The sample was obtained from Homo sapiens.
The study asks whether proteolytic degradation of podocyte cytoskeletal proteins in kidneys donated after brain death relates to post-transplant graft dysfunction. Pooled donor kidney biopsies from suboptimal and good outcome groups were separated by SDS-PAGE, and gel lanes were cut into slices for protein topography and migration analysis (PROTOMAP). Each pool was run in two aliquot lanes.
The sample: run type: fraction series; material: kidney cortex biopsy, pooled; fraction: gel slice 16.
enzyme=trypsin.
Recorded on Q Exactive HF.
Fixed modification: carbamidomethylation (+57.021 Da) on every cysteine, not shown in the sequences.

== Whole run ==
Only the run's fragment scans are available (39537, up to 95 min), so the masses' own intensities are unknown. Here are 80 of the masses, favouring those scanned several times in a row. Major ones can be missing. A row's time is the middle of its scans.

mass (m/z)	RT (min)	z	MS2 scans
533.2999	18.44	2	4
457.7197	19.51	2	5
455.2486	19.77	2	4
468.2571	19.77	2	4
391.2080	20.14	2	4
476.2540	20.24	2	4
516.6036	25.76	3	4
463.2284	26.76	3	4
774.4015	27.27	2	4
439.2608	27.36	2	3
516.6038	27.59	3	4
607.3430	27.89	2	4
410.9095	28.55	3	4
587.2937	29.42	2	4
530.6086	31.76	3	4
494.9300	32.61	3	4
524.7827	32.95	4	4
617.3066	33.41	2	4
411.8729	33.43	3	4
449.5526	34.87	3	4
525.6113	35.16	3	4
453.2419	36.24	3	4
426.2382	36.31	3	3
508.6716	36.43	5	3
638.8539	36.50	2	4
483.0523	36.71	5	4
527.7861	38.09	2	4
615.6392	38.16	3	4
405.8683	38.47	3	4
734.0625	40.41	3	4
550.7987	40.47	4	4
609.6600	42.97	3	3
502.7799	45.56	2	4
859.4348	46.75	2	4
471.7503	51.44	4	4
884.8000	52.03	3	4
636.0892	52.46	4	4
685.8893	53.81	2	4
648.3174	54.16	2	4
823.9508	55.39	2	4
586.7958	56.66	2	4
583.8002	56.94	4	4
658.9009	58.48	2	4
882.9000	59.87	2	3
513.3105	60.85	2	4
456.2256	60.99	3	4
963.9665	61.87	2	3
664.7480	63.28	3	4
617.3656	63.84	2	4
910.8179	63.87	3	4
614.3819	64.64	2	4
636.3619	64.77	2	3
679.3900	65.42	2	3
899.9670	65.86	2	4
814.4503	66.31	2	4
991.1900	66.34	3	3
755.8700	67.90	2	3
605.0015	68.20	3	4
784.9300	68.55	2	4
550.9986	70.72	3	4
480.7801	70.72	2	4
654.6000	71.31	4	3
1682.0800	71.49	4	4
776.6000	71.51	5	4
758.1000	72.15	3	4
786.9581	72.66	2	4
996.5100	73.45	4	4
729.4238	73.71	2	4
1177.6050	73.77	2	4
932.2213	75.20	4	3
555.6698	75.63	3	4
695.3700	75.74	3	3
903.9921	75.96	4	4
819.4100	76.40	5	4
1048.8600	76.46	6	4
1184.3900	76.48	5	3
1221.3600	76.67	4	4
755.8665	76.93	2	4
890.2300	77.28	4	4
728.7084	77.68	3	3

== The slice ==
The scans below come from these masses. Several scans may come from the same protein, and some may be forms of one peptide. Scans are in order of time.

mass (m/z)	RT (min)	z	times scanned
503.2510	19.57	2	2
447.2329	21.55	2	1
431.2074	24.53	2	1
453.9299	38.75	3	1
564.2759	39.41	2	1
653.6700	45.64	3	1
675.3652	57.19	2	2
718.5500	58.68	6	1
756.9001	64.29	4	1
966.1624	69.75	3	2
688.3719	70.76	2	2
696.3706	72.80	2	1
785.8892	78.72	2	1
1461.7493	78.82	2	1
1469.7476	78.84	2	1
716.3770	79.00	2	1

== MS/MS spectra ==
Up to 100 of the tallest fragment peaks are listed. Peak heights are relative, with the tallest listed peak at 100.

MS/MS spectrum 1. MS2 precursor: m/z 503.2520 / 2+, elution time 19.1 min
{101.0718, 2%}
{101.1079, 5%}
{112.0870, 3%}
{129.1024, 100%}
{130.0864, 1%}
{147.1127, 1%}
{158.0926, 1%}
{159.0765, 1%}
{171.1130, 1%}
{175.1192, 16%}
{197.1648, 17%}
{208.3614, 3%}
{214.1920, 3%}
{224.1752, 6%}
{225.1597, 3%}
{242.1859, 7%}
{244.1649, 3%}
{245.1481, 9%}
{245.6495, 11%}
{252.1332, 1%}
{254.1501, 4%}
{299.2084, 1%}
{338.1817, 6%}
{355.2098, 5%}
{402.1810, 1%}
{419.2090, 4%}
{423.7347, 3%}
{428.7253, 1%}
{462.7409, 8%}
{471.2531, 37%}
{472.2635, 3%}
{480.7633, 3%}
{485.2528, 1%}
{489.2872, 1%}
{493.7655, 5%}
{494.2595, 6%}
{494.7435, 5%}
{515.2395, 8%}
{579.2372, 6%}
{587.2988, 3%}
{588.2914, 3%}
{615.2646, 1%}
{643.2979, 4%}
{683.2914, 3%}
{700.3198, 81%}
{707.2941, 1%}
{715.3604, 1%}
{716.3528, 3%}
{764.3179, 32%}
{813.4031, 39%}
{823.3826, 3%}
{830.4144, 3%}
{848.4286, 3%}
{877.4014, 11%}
Best candidate: KIGQCPM(+15.99)R
Match confidence: confident
Also possible: none close
From: Lambda-crystallin homolog (CRYL1, Q9Y2S2)
Peak annotations:
imm Q	101.07
a1	101.11
imm R-NH3	112.09
y1-NH3	158.09
y1	175.12
a2	214.19
b2-H2O	224.18
b2-NH3	225.16
b2	242.19
b3	299.21
y3-CH4SO	355.21
y3-NH3	402.18
y3	419.21
prec-CH4SO^2	471.25
prec-NH3^2	494.74
y4-CH4SO	515.24
y4	579.24
b5	587.30
y5-CH4SO	643.30
y6-CH4SO	700.32
y5	707.29
y6	764.32
y7-CH4SO	813.40
y7	877.40

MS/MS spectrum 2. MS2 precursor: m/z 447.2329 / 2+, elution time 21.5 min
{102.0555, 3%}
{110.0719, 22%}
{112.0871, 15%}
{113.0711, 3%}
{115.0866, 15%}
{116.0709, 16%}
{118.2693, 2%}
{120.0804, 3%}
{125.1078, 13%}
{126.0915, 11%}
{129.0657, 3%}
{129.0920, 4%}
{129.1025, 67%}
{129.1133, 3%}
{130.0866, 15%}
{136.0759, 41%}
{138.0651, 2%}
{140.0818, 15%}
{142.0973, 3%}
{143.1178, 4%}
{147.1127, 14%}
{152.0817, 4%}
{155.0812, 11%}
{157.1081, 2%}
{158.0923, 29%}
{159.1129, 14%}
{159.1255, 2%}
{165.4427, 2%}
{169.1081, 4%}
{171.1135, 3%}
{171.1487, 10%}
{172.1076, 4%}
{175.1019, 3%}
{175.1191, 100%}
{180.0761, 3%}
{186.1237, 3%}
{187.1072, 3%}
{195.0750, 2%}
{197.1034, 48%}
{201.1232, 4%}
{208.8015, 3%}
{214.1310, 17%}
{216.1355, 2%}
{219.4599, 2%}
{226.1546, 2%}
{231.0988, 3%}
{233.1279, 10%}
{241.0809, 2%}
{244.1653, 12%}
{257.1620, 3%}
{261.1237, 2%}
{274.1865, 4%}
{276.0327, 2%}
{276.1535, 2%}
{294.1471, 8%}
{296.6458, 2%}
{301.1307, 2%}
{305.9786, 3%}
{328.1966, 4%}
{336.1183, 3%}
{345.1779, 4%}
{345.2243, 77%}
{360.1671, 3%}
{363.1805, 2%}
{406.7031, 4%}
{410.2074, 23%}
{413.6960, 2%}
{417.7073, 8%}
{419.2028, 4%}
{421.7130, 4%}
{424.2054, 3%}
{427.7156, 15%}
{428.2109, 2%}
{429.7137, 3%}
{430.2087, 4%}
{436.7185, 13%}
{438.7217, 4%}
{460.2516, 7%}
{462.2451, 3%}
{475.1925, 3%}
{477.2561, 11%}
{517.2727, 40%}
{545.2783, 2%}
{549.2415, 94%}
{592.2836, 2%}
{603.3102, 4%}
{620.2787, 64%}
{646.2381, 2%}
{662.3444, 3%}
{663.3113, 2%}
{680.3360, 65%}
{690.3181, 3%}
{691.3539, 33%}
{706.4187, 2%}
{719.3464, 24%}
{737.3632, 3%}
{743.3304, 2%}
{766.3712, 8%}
Best candidate: GRYGDAVR
Match confidence: confident
Also possible: none close
From: N-acetylgalactosamine-6-sulfatase (GALNS, P34059)
Peak annotations:
imm R-NH3	112.09
imm R	129.11
imm Y	136.08
int. AV-CO	143.12
y1-H2O	157.11
y1-NH3	158.09
int. AV	171.11
y1	175.12
b2-NH3	197.10
b2	214.13
y2-NH3	257.16
y2	274.19
y3-NH3	328.20
int. YGD	336.12
y3	345.22
b3-NH3	360.17
y7-NH3^2	410.21
prec-NH3^2	438.72
y4	460.25
y5	517.27
b5	549.24
a6	592.28
b6	620.28
y6-NH3	663.31
y6	680.34
a7	691.35
b7	719.35

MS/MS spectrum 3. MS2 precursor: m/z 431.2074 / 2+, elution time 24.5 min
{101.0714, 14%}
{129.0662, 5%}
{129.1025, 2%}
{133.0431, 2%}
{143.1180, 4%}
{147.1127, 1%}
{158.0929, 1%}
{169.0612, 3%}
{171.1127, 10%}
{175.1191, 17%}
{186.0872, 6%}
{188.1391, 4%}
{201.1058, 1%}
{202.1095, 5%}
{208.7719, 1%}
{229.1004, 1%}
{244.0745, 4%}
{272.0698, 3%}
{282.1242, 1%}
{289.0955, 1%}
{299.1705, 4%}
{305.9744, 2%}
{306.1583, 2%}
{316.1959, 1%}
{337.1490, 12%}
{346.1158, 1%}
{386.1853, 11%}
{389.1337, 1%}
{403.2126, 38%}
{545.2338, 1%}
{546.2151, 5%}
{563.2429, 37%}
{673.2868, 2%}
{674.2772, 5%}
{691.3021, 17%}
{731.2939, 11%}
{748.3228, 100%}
Best candidate: IGQCPMR
Match confidence: confident
Also possible: none close
From: Lambda-crystallin homolog (CRYL1, Q9Y2S2)
Peak annotations:
imm Q	101.07
imm C(cam)	133.04
a2	143.12
y1-NH3	158.09
b2	171.11
y1	175.12
int. GQ	186.09
int. PM-CO	201.11
int. PM	229.10
y4^2	282.12
int. QC	289.10
b3	299.17
y2	306.16
int. GQC	346.12
y3-NH3	386.19
int. CPM	389.13
y3	403.21
y4-H2O	545.23
y4-NH3	546.22
y4	563.24
y5-NH3	674.28
y5	691.30
y6-NH3	731.29
y6	748.32

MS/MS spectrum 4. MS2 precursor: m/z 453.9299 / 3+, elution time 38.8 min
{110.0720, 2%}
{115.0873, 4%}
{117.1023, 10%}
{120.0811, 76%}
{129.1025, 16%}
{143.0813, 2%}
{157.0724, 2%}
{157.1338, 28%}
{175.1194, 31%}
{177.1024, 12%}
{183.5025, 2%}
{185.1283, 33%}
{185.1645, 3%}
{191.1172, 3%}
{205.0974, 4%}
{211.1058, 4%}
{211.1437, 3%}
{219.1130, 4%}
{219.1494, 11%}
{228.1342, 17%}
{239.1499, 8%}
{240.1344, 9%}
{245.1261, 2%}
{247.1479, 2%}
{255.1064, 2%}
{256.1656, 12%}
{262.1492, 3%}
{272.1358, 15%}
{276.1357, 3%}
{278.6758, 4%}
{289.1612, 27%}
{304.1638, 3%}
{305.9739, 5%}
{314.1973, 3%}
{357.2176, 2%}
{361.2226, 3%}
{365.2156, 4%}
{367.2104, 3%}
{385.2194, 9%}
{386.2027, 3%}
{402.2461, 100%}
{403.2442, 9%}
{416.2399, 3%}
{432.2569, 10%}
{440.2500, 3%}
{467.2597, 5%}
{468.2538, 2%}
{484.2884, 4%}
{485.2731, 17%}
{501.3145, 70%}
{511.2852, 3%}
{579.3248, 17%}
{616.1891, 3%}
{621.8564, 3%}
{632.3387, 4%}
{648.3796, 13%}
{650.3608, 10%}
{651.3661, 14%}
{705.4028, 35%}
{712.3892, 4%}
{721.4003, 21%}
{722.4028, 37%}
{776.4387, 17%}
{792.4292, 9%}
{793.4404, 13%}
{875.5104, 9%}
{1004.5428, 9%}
Best candidate: VQKEVAGFVLNR
Match confidence: confident
Also possible: none close
From: Lambda-crystallin homolog (CRYL1, Q9Y2S2)
Peak annotations:
imm F	120.08
y1	175.12
int. GF-CO	177.10
int. GF	205.10
b2-NH3	211.11
b2	228.13
y2-NH3	272.14
int. AGF	276.14
y2	289.16
int. GFV	304.16
y3-NH3	385.22
int. QKE	386.20
y3	402.25
b4-H2O	467.26
y4-NH3	484.29
b4	485.27
y4	501.31
y11-H2O^2	621.86
y5	648.38
y6	705.40
b7	712.39
y7	776.44
y8	875.51
y9	1004.54
Likely interfering peptide: LAAAFAVSR, charge 2, m/z 453.26; its peaks: b2 185.13, b3 256.17, y2 262.15, y4 432.26, y5 579.32, y6 650.36, y7 721.40

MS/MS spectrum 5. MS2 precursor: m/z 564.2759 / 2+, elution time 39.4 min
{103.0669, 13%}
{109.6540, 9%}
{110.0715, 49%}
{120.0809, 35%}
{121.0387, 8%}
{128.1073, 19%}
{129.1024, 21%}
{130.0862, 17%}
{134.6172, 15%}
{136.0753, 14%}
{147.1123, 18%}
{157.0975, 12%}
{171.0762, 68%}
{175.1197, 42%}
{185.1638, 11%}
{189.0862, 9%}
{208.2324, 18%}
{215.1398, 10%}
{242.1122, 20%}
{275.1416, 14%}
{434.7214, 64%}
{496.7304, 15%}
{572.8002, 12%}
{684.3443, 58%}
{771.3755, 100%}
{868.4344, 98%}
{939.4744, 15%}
Best candidate: TSAPSGSFFAR
Match confidence: confident
Also possible: none close
From: Growth arrest-specific protein 2 (GAS2, O43903)
Peak annotations:
imm F	120.08
b2-H2O	171.08
y1	175.12
b2	189.09
b3-H2O	242.11
y8^2	434.72
y6	684.34
y7	771.38
y8	868.43
y9	939.47

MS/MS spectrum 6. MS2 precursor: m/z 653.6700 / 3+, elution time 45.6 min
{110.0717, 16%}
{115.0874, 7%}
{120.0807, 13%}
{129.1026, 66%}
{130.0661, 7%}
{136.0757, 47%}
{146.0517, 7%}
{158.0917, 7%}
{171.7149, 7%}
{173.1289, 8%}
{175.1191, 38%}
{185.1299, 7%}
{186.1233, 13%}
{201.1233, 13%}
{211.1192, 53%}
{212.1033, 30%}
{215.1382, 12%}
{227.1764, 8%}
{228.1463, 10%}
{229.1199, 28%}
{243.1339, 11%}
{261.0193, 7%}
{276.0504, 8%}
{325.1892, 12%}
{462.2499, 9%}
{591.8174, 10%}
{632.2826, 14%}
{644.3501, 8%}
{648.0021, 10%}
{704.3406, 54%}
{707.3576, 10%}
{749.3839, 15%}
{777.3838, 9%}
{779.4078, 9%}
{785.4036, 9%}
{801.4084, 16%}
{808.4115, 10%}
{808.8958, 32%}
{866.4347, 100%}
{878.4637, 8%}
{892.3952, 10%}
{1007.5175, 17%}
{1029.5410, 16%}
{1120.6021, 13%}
Best candidate: ARPNIPVYRDWEMVGR
Match confidence: fairly confident
Also possible: none close
From: N-acetylgalactosamine-6-sulfatase (GALNS, P34059)
Peak annotations:
imm Y	136.08
y1-NH3	158.09
y1	175.12
b2-NH3	211.12
int. PN	212.10
b2	228.15
b6^2	325.19
y4	462.25
b10^2	591.82
prec-NH3^3	648.00
y11^2	704.34
b12^2	749.38
y6	777.38
y13-H2O^2	808.90
y14^2	866.43
y7	892.40

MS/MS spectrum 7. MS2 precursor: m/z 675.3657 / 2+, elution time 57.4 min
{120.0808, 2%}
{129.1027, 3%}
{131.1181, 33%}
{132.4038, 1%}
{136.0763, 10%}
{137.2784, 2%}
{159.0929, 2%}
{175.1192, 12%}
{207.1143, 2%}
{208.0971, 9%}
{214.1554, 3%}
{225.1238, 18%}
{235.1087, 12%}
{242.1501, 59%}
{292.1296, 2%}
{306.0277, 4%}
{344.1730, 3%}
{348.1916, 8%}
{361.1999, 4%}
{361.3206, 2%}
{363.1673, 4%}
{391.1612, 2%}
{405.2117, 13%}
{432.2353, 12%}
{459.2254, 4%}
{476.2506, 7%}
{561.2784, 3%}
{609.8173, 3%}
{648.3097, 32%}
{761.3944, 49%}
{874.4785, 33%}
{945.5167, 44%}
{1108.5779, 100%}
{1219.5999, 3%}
Best candidate: LQYAIISEAWR
Match confidence: confident
Also possible: none close
From: Lambda-crystallin homolog (CRYL1, Q9Y2S2)
Peak annotations:
imm Y	136.08
imm W	159.09
y1	175.12
int. YA-CO	207.11
a2	214.16
b2-NH3	225.12
int. YA	235.11
b2	242.15
int. QY	292.13
y2-NH3	344.17
int. YAI	348.19
y2	361.20
int. QYA	363.17
b3	405.21
y3	432.24
b4-NH3	459.23
b4	476.25
y4	561.28
y10-H2O^2	609.82
y5	648.31
y6	761.39
y7	874.48
y8	945.52
y9	1108.58

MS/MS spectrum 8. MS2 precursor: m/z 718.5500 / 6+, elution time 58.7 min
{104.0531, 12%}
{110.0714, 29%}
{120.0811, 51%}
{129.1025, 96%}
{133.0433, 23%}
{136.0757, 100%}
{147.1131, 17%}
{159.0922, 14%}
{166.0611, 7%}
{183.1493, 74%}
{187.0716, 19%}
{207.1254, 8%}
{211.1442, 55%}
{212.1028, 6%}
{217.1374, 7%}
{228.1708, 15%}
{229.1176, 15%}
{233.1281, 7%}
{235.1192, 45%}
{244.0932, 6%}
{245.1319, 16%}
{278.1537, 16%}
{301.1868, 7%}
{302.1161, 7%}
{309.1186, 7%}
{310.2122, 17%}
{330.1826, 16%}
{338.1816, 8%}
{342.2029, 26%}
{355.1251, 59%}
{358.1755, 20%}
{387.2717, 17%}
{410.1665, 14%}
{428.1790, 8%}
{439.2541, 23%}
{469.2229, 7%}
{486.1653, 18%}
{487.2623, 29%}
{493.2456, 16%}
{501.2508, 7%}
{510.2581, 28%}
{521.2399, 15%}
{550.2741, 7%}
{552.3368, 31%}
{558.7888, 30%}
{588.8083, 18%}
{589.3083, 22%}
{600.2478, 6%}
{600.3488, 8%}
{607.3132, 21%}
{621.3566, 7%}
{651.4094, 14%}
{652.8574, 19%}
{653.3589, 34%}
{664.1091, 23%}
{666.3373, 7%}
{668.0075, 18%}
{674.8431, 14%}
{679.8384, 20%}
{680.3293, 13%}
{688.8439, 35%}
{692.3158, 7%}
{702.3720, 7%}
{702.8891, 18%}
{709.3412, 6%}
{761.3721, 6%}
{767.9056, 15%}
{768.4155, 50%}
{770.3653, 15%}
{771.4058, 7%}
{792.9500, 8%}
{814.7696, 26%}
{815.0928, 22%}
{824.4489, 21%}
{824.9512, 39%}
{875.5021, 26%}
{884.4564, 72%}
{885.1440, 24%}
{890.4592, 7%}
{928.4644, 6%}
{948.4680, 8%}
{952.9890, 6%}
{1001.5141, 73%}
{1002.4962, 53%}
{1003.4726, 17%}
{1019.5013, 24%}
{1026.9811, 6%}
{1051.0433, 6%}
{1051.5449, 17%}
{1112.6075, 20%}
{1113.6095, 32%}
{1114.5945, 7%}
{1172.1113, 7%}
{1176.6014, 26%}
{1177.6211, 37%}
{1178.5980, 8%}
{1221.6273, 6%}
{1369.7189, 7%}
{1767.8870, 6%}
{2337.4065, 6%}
Best candidate: QCIVAHPVNPPYYIPLVELVPHPETAPTTVDRTHALMK picked at isotope +2
Match confidence: fairly confident
Also possible: none close
From: Lambda-crystallin homolog (CRYL1, Q9Y2S2)
Peak annotations:
imm M	104.05
imm H	110.07
y1-H2O	129.10
imm C(cam)	133.04
imm Y	136.08
y1	147.11
y2	278.15
int. PLV	310.21
int. LVE	342.20
int. PPY	358.18
int. PLVE	439.25
b4	501.25
b9^2	510.26
int. PPYY	521.24
b10-NH3^2	550.27
int. PLVEL	552.34
b10^2	558.79
b11^2	607.31
int. PLVELV	651.41
y18^3	668.01
b12-H2O^2	679.84
b12-NH3^2	680.33
b12^2	688.84
b6-NH3	692.32
b6	709.34
b13-H2O^2	761.37
b13^2	770.37
y14^2	771.41
y22^3	814.77
y16^2	884.46
y17^2	952.99
y18^2	1001.51
b9-NH3	1002.50
b9	1019.50
y19^2	1051.04
y19^2+i	1051.54
y21^2	1172.11
y22^2	1221.63
y12	1369.72
y16	1767.89

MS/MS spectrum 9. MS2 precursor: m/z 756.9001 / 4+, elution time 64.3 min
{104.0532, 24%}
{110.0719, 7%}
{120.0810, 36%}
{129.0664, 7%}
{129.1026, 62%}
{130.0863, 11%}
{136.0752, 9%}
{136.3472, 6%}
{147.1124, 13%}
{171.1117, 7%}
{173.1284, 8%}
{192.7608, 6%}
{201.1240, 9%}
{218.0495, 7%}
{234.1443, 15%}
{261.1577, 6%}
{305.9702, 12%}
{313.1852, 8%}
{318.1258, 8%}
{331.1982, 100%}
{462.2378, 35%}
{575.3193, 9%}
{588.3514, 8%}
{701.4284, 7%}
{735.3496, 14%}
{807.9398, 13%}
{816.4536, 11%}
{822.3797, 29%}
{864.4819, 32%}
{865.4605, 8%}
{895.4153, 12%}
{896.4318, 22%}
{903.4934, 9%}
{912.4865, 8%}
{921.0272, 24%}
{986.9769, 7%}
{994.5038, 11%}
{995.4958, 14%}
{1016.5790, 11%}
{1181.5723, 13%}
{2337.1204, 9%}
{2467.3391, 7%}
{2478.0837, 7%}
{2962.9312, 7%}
Best candidate: KIFAQLDSIIDDRVILSSSTSCLMPSK
Match confidence: confident
Also possible: none close
From: Lambda-crystallin homolog (CRYL1, Q9Y2S2)
Peak annotations:
imm M	104.05
imm F	120.08
y1-H2O	129.10
y1-NH3	130.09
y1	147.11
int. SI-CO	173.13
int. SI	201.12
y2	234.14
int. IF	261.16
y3-H2O	313.19
y3	331.20
y4	462.24
y5	575.32
b5	588.35
b6	701.43
y6	735.35
b14^2	807.94
b7	816.45
y7	822.38
b15^2	864.48
b8	903.49
b16^2	921.03
b9	1016.58

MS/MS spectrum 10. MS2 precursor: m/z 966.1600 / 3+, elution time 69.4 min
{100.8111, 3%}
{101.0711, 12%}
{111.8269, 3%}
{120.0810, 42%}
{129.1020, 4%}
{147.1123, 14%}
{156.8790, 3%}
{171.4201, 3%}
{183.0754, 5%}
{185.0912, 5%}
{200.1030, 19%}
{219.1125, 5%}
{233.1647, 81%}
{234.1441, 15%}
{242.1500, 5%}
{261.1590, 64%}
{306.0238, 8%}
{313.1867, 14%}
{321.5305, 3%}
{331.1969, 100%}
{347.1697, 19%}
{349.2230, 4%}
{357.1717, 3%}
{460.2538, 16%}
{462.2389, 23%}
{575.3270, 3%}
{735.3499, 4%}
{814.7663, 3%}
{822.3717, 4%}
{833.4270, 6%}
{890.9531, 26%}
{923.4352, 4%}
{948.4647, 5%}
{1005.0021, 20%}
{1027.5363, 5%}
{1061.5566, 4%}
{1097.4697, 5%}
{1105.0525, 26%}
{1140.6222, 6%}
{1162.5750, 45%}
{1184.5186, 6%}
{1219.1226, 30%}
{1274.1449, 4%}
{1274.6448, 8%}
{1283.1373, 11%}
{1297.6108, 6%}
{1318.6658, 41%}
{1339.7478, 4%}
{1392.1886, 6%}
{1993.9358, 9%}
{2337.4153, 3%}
Compared with scan 9, the neutral mass is about 128.11 Da lighter. Shared peaks include that scan's y1, y2, y3, y4, y5, y6 and y7.
Best candidate: IFAQLDSIIDDRVILSSSTSCLMPSK
Match confidence: fairly confident
Also possible: none close
From: Lambda-crystallin homolog (CRYL1, Q9Y2S2)
Peak annotations:
imm Q	101.07
imm F	120.08
y1-H2O	129.10
y1	147.11
int. PS	185.09
int. AQ	200.10
int. FA	219.11
a2	233.16
y2	234.14
int. QL	242.15
b2	261.16
y3-H2O	313.19
y3	331.20
int. FAQ	347.17
b4	460.25
y4	462.24
y5	575.33
y6	735.35
y7	822.37
y15^2	833.43
y16^2	890.95
y8	923.44
y17^2	948.46
y18^2	1005.00
y19^2	1061.56
y20^2	1105.05
y21^2	1162.58
y11	1184.52
y22^2	1219.12
y23-H2O^2	1274.14
b23-H2O^2	1274.64
y23^2	1283.14
y12	1297.61
y24^2	1318.67
y25^2	1392.19

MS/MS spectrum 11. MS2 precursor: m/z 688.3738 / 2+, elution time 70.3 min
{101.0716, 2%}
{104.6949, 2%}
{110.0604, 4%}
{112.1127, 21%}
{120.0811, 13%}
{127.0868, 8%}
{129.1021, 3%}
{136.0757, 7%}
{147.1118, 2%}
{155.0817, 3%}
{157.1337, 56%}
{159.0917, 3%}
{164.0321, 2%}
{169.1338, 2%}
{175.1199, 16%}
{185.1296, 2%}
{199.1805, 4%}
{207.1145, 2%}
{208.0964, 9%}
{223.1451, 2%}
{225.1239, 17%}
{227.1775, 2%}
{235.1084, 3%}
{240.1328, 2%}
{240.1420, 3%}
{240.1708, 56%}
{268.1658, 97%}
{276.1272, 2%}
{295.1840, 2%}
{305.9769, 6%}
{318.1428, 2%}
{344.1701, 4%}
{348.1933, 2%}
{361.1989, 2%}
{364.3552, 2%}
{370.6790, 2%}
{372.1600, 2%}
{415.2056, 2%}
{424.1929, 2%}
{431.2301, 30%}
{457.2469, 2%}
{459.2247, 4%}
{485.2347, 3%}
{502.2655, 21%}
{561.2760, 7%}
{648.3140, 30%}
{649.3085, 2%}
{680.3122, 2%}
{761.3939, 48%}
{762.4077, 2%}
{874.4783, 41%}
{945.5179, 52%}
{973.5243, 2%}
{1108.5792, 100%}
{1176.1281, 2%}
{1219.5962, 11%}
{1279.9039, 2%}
Compared with scan 7, this peptide measures about 26.02 Da heavier. Shared peaks include scan 7's y1, y2, y4, y5, y6, y7, y8 and y9. Shifted by that mass: that scan's b2 to 268.17, b3 to 431.23, b4 to 502.27.
Best candidate: (+26.02)-LQYAIISEAWR
Match confidence: fairly confident
Also possible: none close
From: Lambda-crystallin homolog (CRYL1, Q9Y2S2)
Peak annotations:
imm Q	101.07
a1	112.11
imm Y	136.08
int. AI-CO	157.13
imm W	159.09
y1	175.12
int. AI	185.13
int. II-CO	199.18
int. YA-CO	207.11
int. II	227.18
int. YA	235.11
a2	240.17
b2	268.17
y2-NH3	344.17
int. YAI	348.19
y2	361.20
y3-NH3	415.21
b3	431.23
b4-NH3	485.23
b4	502.27
y4	561.28
y5	648.31
y6	761.39
y7	874.48
y8	945.52
y9	1108.58

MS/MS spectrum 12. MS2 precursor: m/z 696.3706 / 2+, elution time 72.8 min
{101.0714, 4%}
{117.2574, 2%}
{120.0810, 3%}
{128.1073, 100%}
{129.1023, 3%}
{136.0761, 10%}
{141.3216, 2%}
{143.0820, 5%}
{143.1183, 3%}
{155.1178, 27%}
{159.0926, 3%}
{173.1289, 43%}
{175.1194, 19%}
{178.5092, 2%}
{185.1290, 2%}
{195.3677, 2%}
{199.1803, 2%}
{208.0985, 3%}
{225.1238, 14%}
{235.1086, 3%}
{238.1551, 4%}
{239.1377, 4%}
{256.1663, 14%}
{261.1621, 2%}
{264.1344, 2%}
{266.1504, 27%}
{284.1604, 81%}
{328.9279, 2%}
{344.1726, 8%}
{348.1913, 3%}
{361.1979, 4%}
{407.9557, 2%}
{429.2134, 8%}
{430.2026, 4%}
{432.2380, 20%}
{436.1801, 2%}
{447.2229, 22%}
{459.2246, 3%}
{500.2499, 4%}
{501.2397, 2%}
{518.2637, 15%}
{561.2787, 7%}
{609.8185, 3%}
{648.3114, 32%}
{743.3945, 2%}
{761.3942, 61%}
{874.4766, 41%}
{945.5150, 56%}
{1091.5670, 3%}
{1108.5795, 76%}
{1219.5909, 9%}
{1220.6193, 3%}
Compared with scan 7, the neutral mass is about 42.01 Da heavier. The peaks in common include that scan's y2, y3, y4, y5, y6, y7, y8 and y9. Shifted by that mass: scan 7's b2 to 284.16, b3 to 447.22, b4 to 518.26.
Best candidate: (+42.01)-LQYAIISEAWR
Match confidence: leaning
Also possible: none close
From: Lambda-crystallin homolog (CRYL1, Q9Y2S2), if the peptide is right
Peak annotations:
imm Q	101.07
a1	128.11
imm Y	136.08
imm W	159.09
y1	175.12
int. AI	185.13
int. YA	235.11
a2	256.17
b2-H2O	266.15
b2	284.16
y2-NH3	344.17
int. YAI	348.19
y2	361.20
b3-H2O	429.21
b3-NH3	430.20
y3	432.24
b3	447.22
b4-H2O	500.25
b4-NH3	501.24
b4	518.26
y4	561.28
y10-H2O^2	609.82
y5	648.31
y6	761.39
y7	874.48
y8	945.52
y9	1108.58

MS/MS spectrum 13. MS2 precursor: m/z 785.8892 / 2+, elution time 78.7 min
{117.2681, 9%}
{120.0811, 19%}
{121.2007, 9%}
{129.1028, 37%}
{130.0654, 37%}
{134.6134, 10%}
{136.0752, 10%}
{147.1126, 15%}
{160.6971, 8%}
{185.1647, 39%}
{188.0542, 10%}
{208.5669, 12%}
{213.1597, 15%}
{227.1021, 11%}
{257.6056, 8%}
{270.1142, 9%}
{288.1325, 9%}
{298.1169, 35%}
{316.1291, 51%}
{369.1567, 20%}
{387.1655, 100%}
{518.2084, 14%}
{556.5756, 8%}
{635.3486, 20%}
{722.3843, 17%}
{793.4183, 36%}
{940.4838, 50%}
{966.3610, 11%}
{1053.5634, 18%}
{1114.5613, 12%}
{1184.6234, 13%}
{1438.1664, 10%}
Best candidate: (+42.01)-SWAMLFASGGFQVK
Match confidence: fairly confident
Also possible: none close
From: Lambda-crystallin homolog (CRYL1, Q9Y2S2)
Peak annotations:
imm F	120.08
y1-H2O	129.10
y1	147.11
a2	288.13
b2-H2O	298.12
b2	316.13
b3-H2O	369.16
b3	387.17
b4	518.21
y6	635.35
y7	722.38
y8	793.42
y9	940.48
y10	1053.56
y11	1184.62

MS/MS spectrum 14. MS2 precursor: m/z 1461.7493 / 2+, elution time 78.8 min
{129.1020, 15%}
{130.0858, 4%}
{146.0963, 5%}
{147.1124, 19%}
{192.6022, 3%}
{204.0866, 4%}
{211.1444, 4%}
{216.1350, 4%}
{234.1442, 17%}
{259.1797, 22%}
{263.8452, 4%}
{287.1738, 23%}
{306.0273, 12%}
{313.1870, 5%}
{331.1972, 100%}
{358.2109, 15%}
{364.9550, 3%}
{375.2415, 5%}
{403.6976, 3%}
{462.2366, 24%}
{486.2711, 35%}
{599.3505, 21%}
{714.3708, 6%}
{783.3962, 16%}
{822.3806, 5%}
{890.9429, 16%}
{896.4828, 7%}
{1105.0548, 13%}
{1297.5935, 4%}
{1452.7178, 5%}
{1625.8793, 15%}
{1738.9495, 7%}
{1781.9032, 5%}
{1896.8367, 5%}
Compared with scan 10, the neutral mass is about 26.03 Da heavier. The peaks in common include that scan's y1, y2, y3, y4, y7, y12, y16^2 and y20^2. Shifted by that mass: scan 10's b4 to 486.27.
Best candidate: (+26.02)-IFAQLDSIIDDRVILSSSTSCLMPSK
Match confidence: fairly confident
Also possible: none close
From: Lambda-crystallin homolog (CRYL1, Q9Y2S2)
Peak annotations:
y1-H2O	129.10
y1-NH3	130.09
y1	147.11
y2-H2O	216.14
y2	234.14
a2	259.18
b2	287.17
y3-H2O	313.19
y3	331.20
b3	358.21
y4	462.24
b4	486.27
b5	599.35
b6	714.37
b7-H2O	783.40
y7	822.38
y16^2	890.94
b8-H2O	896.48
y20^2	1105.05
y12	1297.59
prec-H2O^2	1452.72
b14	1625.88
b15	1738.95

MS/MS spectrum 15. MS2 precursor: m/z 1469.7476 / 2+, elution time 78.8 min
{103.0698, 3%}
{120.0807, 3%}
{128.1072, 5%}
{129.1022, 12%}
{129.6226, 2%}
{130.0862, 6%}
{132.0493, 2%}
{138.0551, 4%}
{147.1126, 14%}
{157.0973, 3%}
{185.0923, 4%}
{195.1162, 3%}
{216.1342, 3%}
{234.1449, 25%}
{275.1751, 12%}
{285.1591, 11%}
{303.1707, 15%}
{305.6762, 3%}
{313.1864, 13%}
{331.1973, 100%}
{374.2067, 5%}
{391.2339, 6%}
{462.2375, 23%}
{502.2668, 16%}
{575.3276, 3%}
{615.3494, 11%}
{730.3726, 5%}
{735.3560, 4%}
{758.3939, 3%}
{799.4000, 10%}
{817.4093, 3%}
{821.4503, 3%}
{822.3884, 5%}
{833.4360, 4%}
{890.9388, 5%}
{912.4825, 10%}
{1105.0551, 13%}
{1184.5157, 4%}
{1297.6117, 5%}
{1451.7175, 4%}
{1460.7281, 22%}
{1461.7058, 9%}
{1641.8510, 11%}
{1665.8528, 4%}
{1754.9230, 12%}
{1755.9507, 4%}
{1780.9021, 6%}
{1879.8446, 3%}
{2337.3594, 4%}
Against scan 10, this peptide measures about 42.02 Da heavier. Shared peaks include scan 10's y5, y6, y7, y11, y12, y15^2, y16^2 and y20^2. Shifted by that mass: that scan's b4 to 502.27.
Best candidate: (+42.01)-IFAQLDSIIDDRVILSSSTSCLMPSK
Match confidence: fairly confident
Also possible: none close
From: Lambda-crystallin homolog (CRYL1, Q9Y2S2)
Peak annotations:
imm F	120.08
a1	128.11
y1-H2O	129.10
y1-NH3	130.09
y1	147.11
int. PS-CO	157.10
int. PS	185.09
y2-H2O	216.13
y2	234.14
a2	275.18
b2-H2O	285.16
b2	303.17
y3-H2O	313.19
y3	331.20
b3	374.21
y4	462.24
b4	502.27
y5	575.33
b5	615.35
b6	730.37
y6	735.36
b7-H2O	799.40
b7	817.41
b14^2	821.45
y7	822.39
y15^2	833.44
y16^2	890.94
b8-H2O	912.48
y20^2	1105.06
y11	1184.52
y12	1297.61
prec-H2O^2	1460.73
y15	1665.85
y16	1780.90

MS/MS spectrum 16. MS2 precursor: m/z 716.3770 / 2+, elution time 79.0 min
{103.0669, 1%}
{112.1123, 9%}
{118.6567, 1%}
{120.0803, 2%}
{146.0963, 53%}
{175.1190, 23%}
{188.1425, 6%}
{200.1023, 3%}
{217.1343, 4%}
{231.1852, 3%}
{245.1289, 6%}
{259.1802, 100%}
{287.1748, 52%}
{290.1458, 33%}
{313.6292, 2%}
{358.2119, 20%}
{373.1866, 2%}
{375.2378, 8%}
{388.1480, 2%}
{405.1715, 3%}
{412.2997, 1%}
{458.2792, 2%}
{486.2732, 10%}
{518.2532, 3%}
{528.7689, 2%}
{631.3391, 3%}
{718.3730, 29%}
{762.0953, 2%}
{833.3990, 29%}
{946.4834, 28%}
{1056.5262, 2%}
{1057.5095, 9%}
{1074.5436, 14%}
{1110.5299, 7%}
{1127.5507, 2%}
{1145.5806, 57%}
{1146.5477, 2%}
Against scan 14, this peptide measures about 1490.74 Da lighter. The peaks in common include that scan's b2, b3 and b4.
Best candidate: (+26.02)-IFAQLDSIIDDR
Match confidence: leaning
Also possible: none close
From: Lambda-crystallin homolog (CRYL1, Q9Y2S2), if the peptide is right
Peak annotations:
a1	112.11
imm F	120.08
y1	175.12
int. AQ	200.10
a2	259.18
b2	287.17
y2	290.15
b3	358.21
y3-NH3	388.15
y3	405.17
a4	458.28
b4	486.27
y4	518.25
y9-H2O^2	528.77
y5	631.34
y6	718.37
y7	833.40
y8	946.48
y9-H2O	1056.53
y9-NH3	1057.51
y9	1074.54
y10	1145.58

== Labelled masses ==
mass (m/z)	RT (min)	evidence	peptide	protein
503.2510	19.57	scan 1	KIGQCPM(+15.99)R	CRYL1
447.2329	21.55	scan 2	GRYGDAVR	GALNS
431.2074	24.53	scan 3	IGQCPMR	CRYL1
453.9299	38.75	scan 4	VQKEVAGFVLNR	CRYL1
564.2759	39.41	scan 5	TSAPSGSFFAR	GAS2
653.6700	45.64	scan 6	ARPNIPVYRDWEMVGR	GALNS
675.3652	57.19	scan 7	LQYAIISEAWR	CRYL1
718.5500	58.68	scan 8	QCIVAHPVNPPYYIPLVELVPHPETAPTTVDRTHALMK picked at isotope +2	CRYL1
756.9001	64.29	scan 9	KIFAQLDSIIDDRVILSSSTSCLMPSK	CRYL1
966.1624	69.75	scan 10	IFAQLDSIIDDRVILSSSTSCLMPSK	CRYL1
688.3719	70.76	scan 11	(+26.02)-LQYAIISEAWR	CRYL1
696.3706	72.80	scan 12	(+42.01)-LQYAIISEAWR (uncertain)	CRYL1, if the peptide is right
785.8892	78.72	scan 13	(+42.01)-SWAMLFASGGFQVK	CRYL1
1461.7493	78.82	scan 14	(+26.02)-IFAQLDSIIDDRVILSSSTSCLMPSK	CRYL1
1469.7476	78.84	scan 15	(+42.01)-IFAQLDSIIDDRVILSSSTSCLMPSK	CRYL1
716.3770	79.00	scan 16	(+26.02)-IFAQLDSIIDDR (uncertain)	CRYL1, if the peptide is right

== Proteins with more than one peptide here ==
- Scans 1, 3, 4, 7, 8, 9, 10, 11, 13, 14 and 15: 8 peptides of Lambda-crystallin homolog (CRYL1, Q9Y2S2). These scans cover residues 20-33, 104-130 and 140-208 of its 319 residues. Scans 12 and 16 may belong here too.
- Scans 2 and 6: 2 peptides of N-acetylgalactosamine-6-sulfatase (GALNS, P34059). These scans cover residues 174-189 and 252-259 of its 522 residues.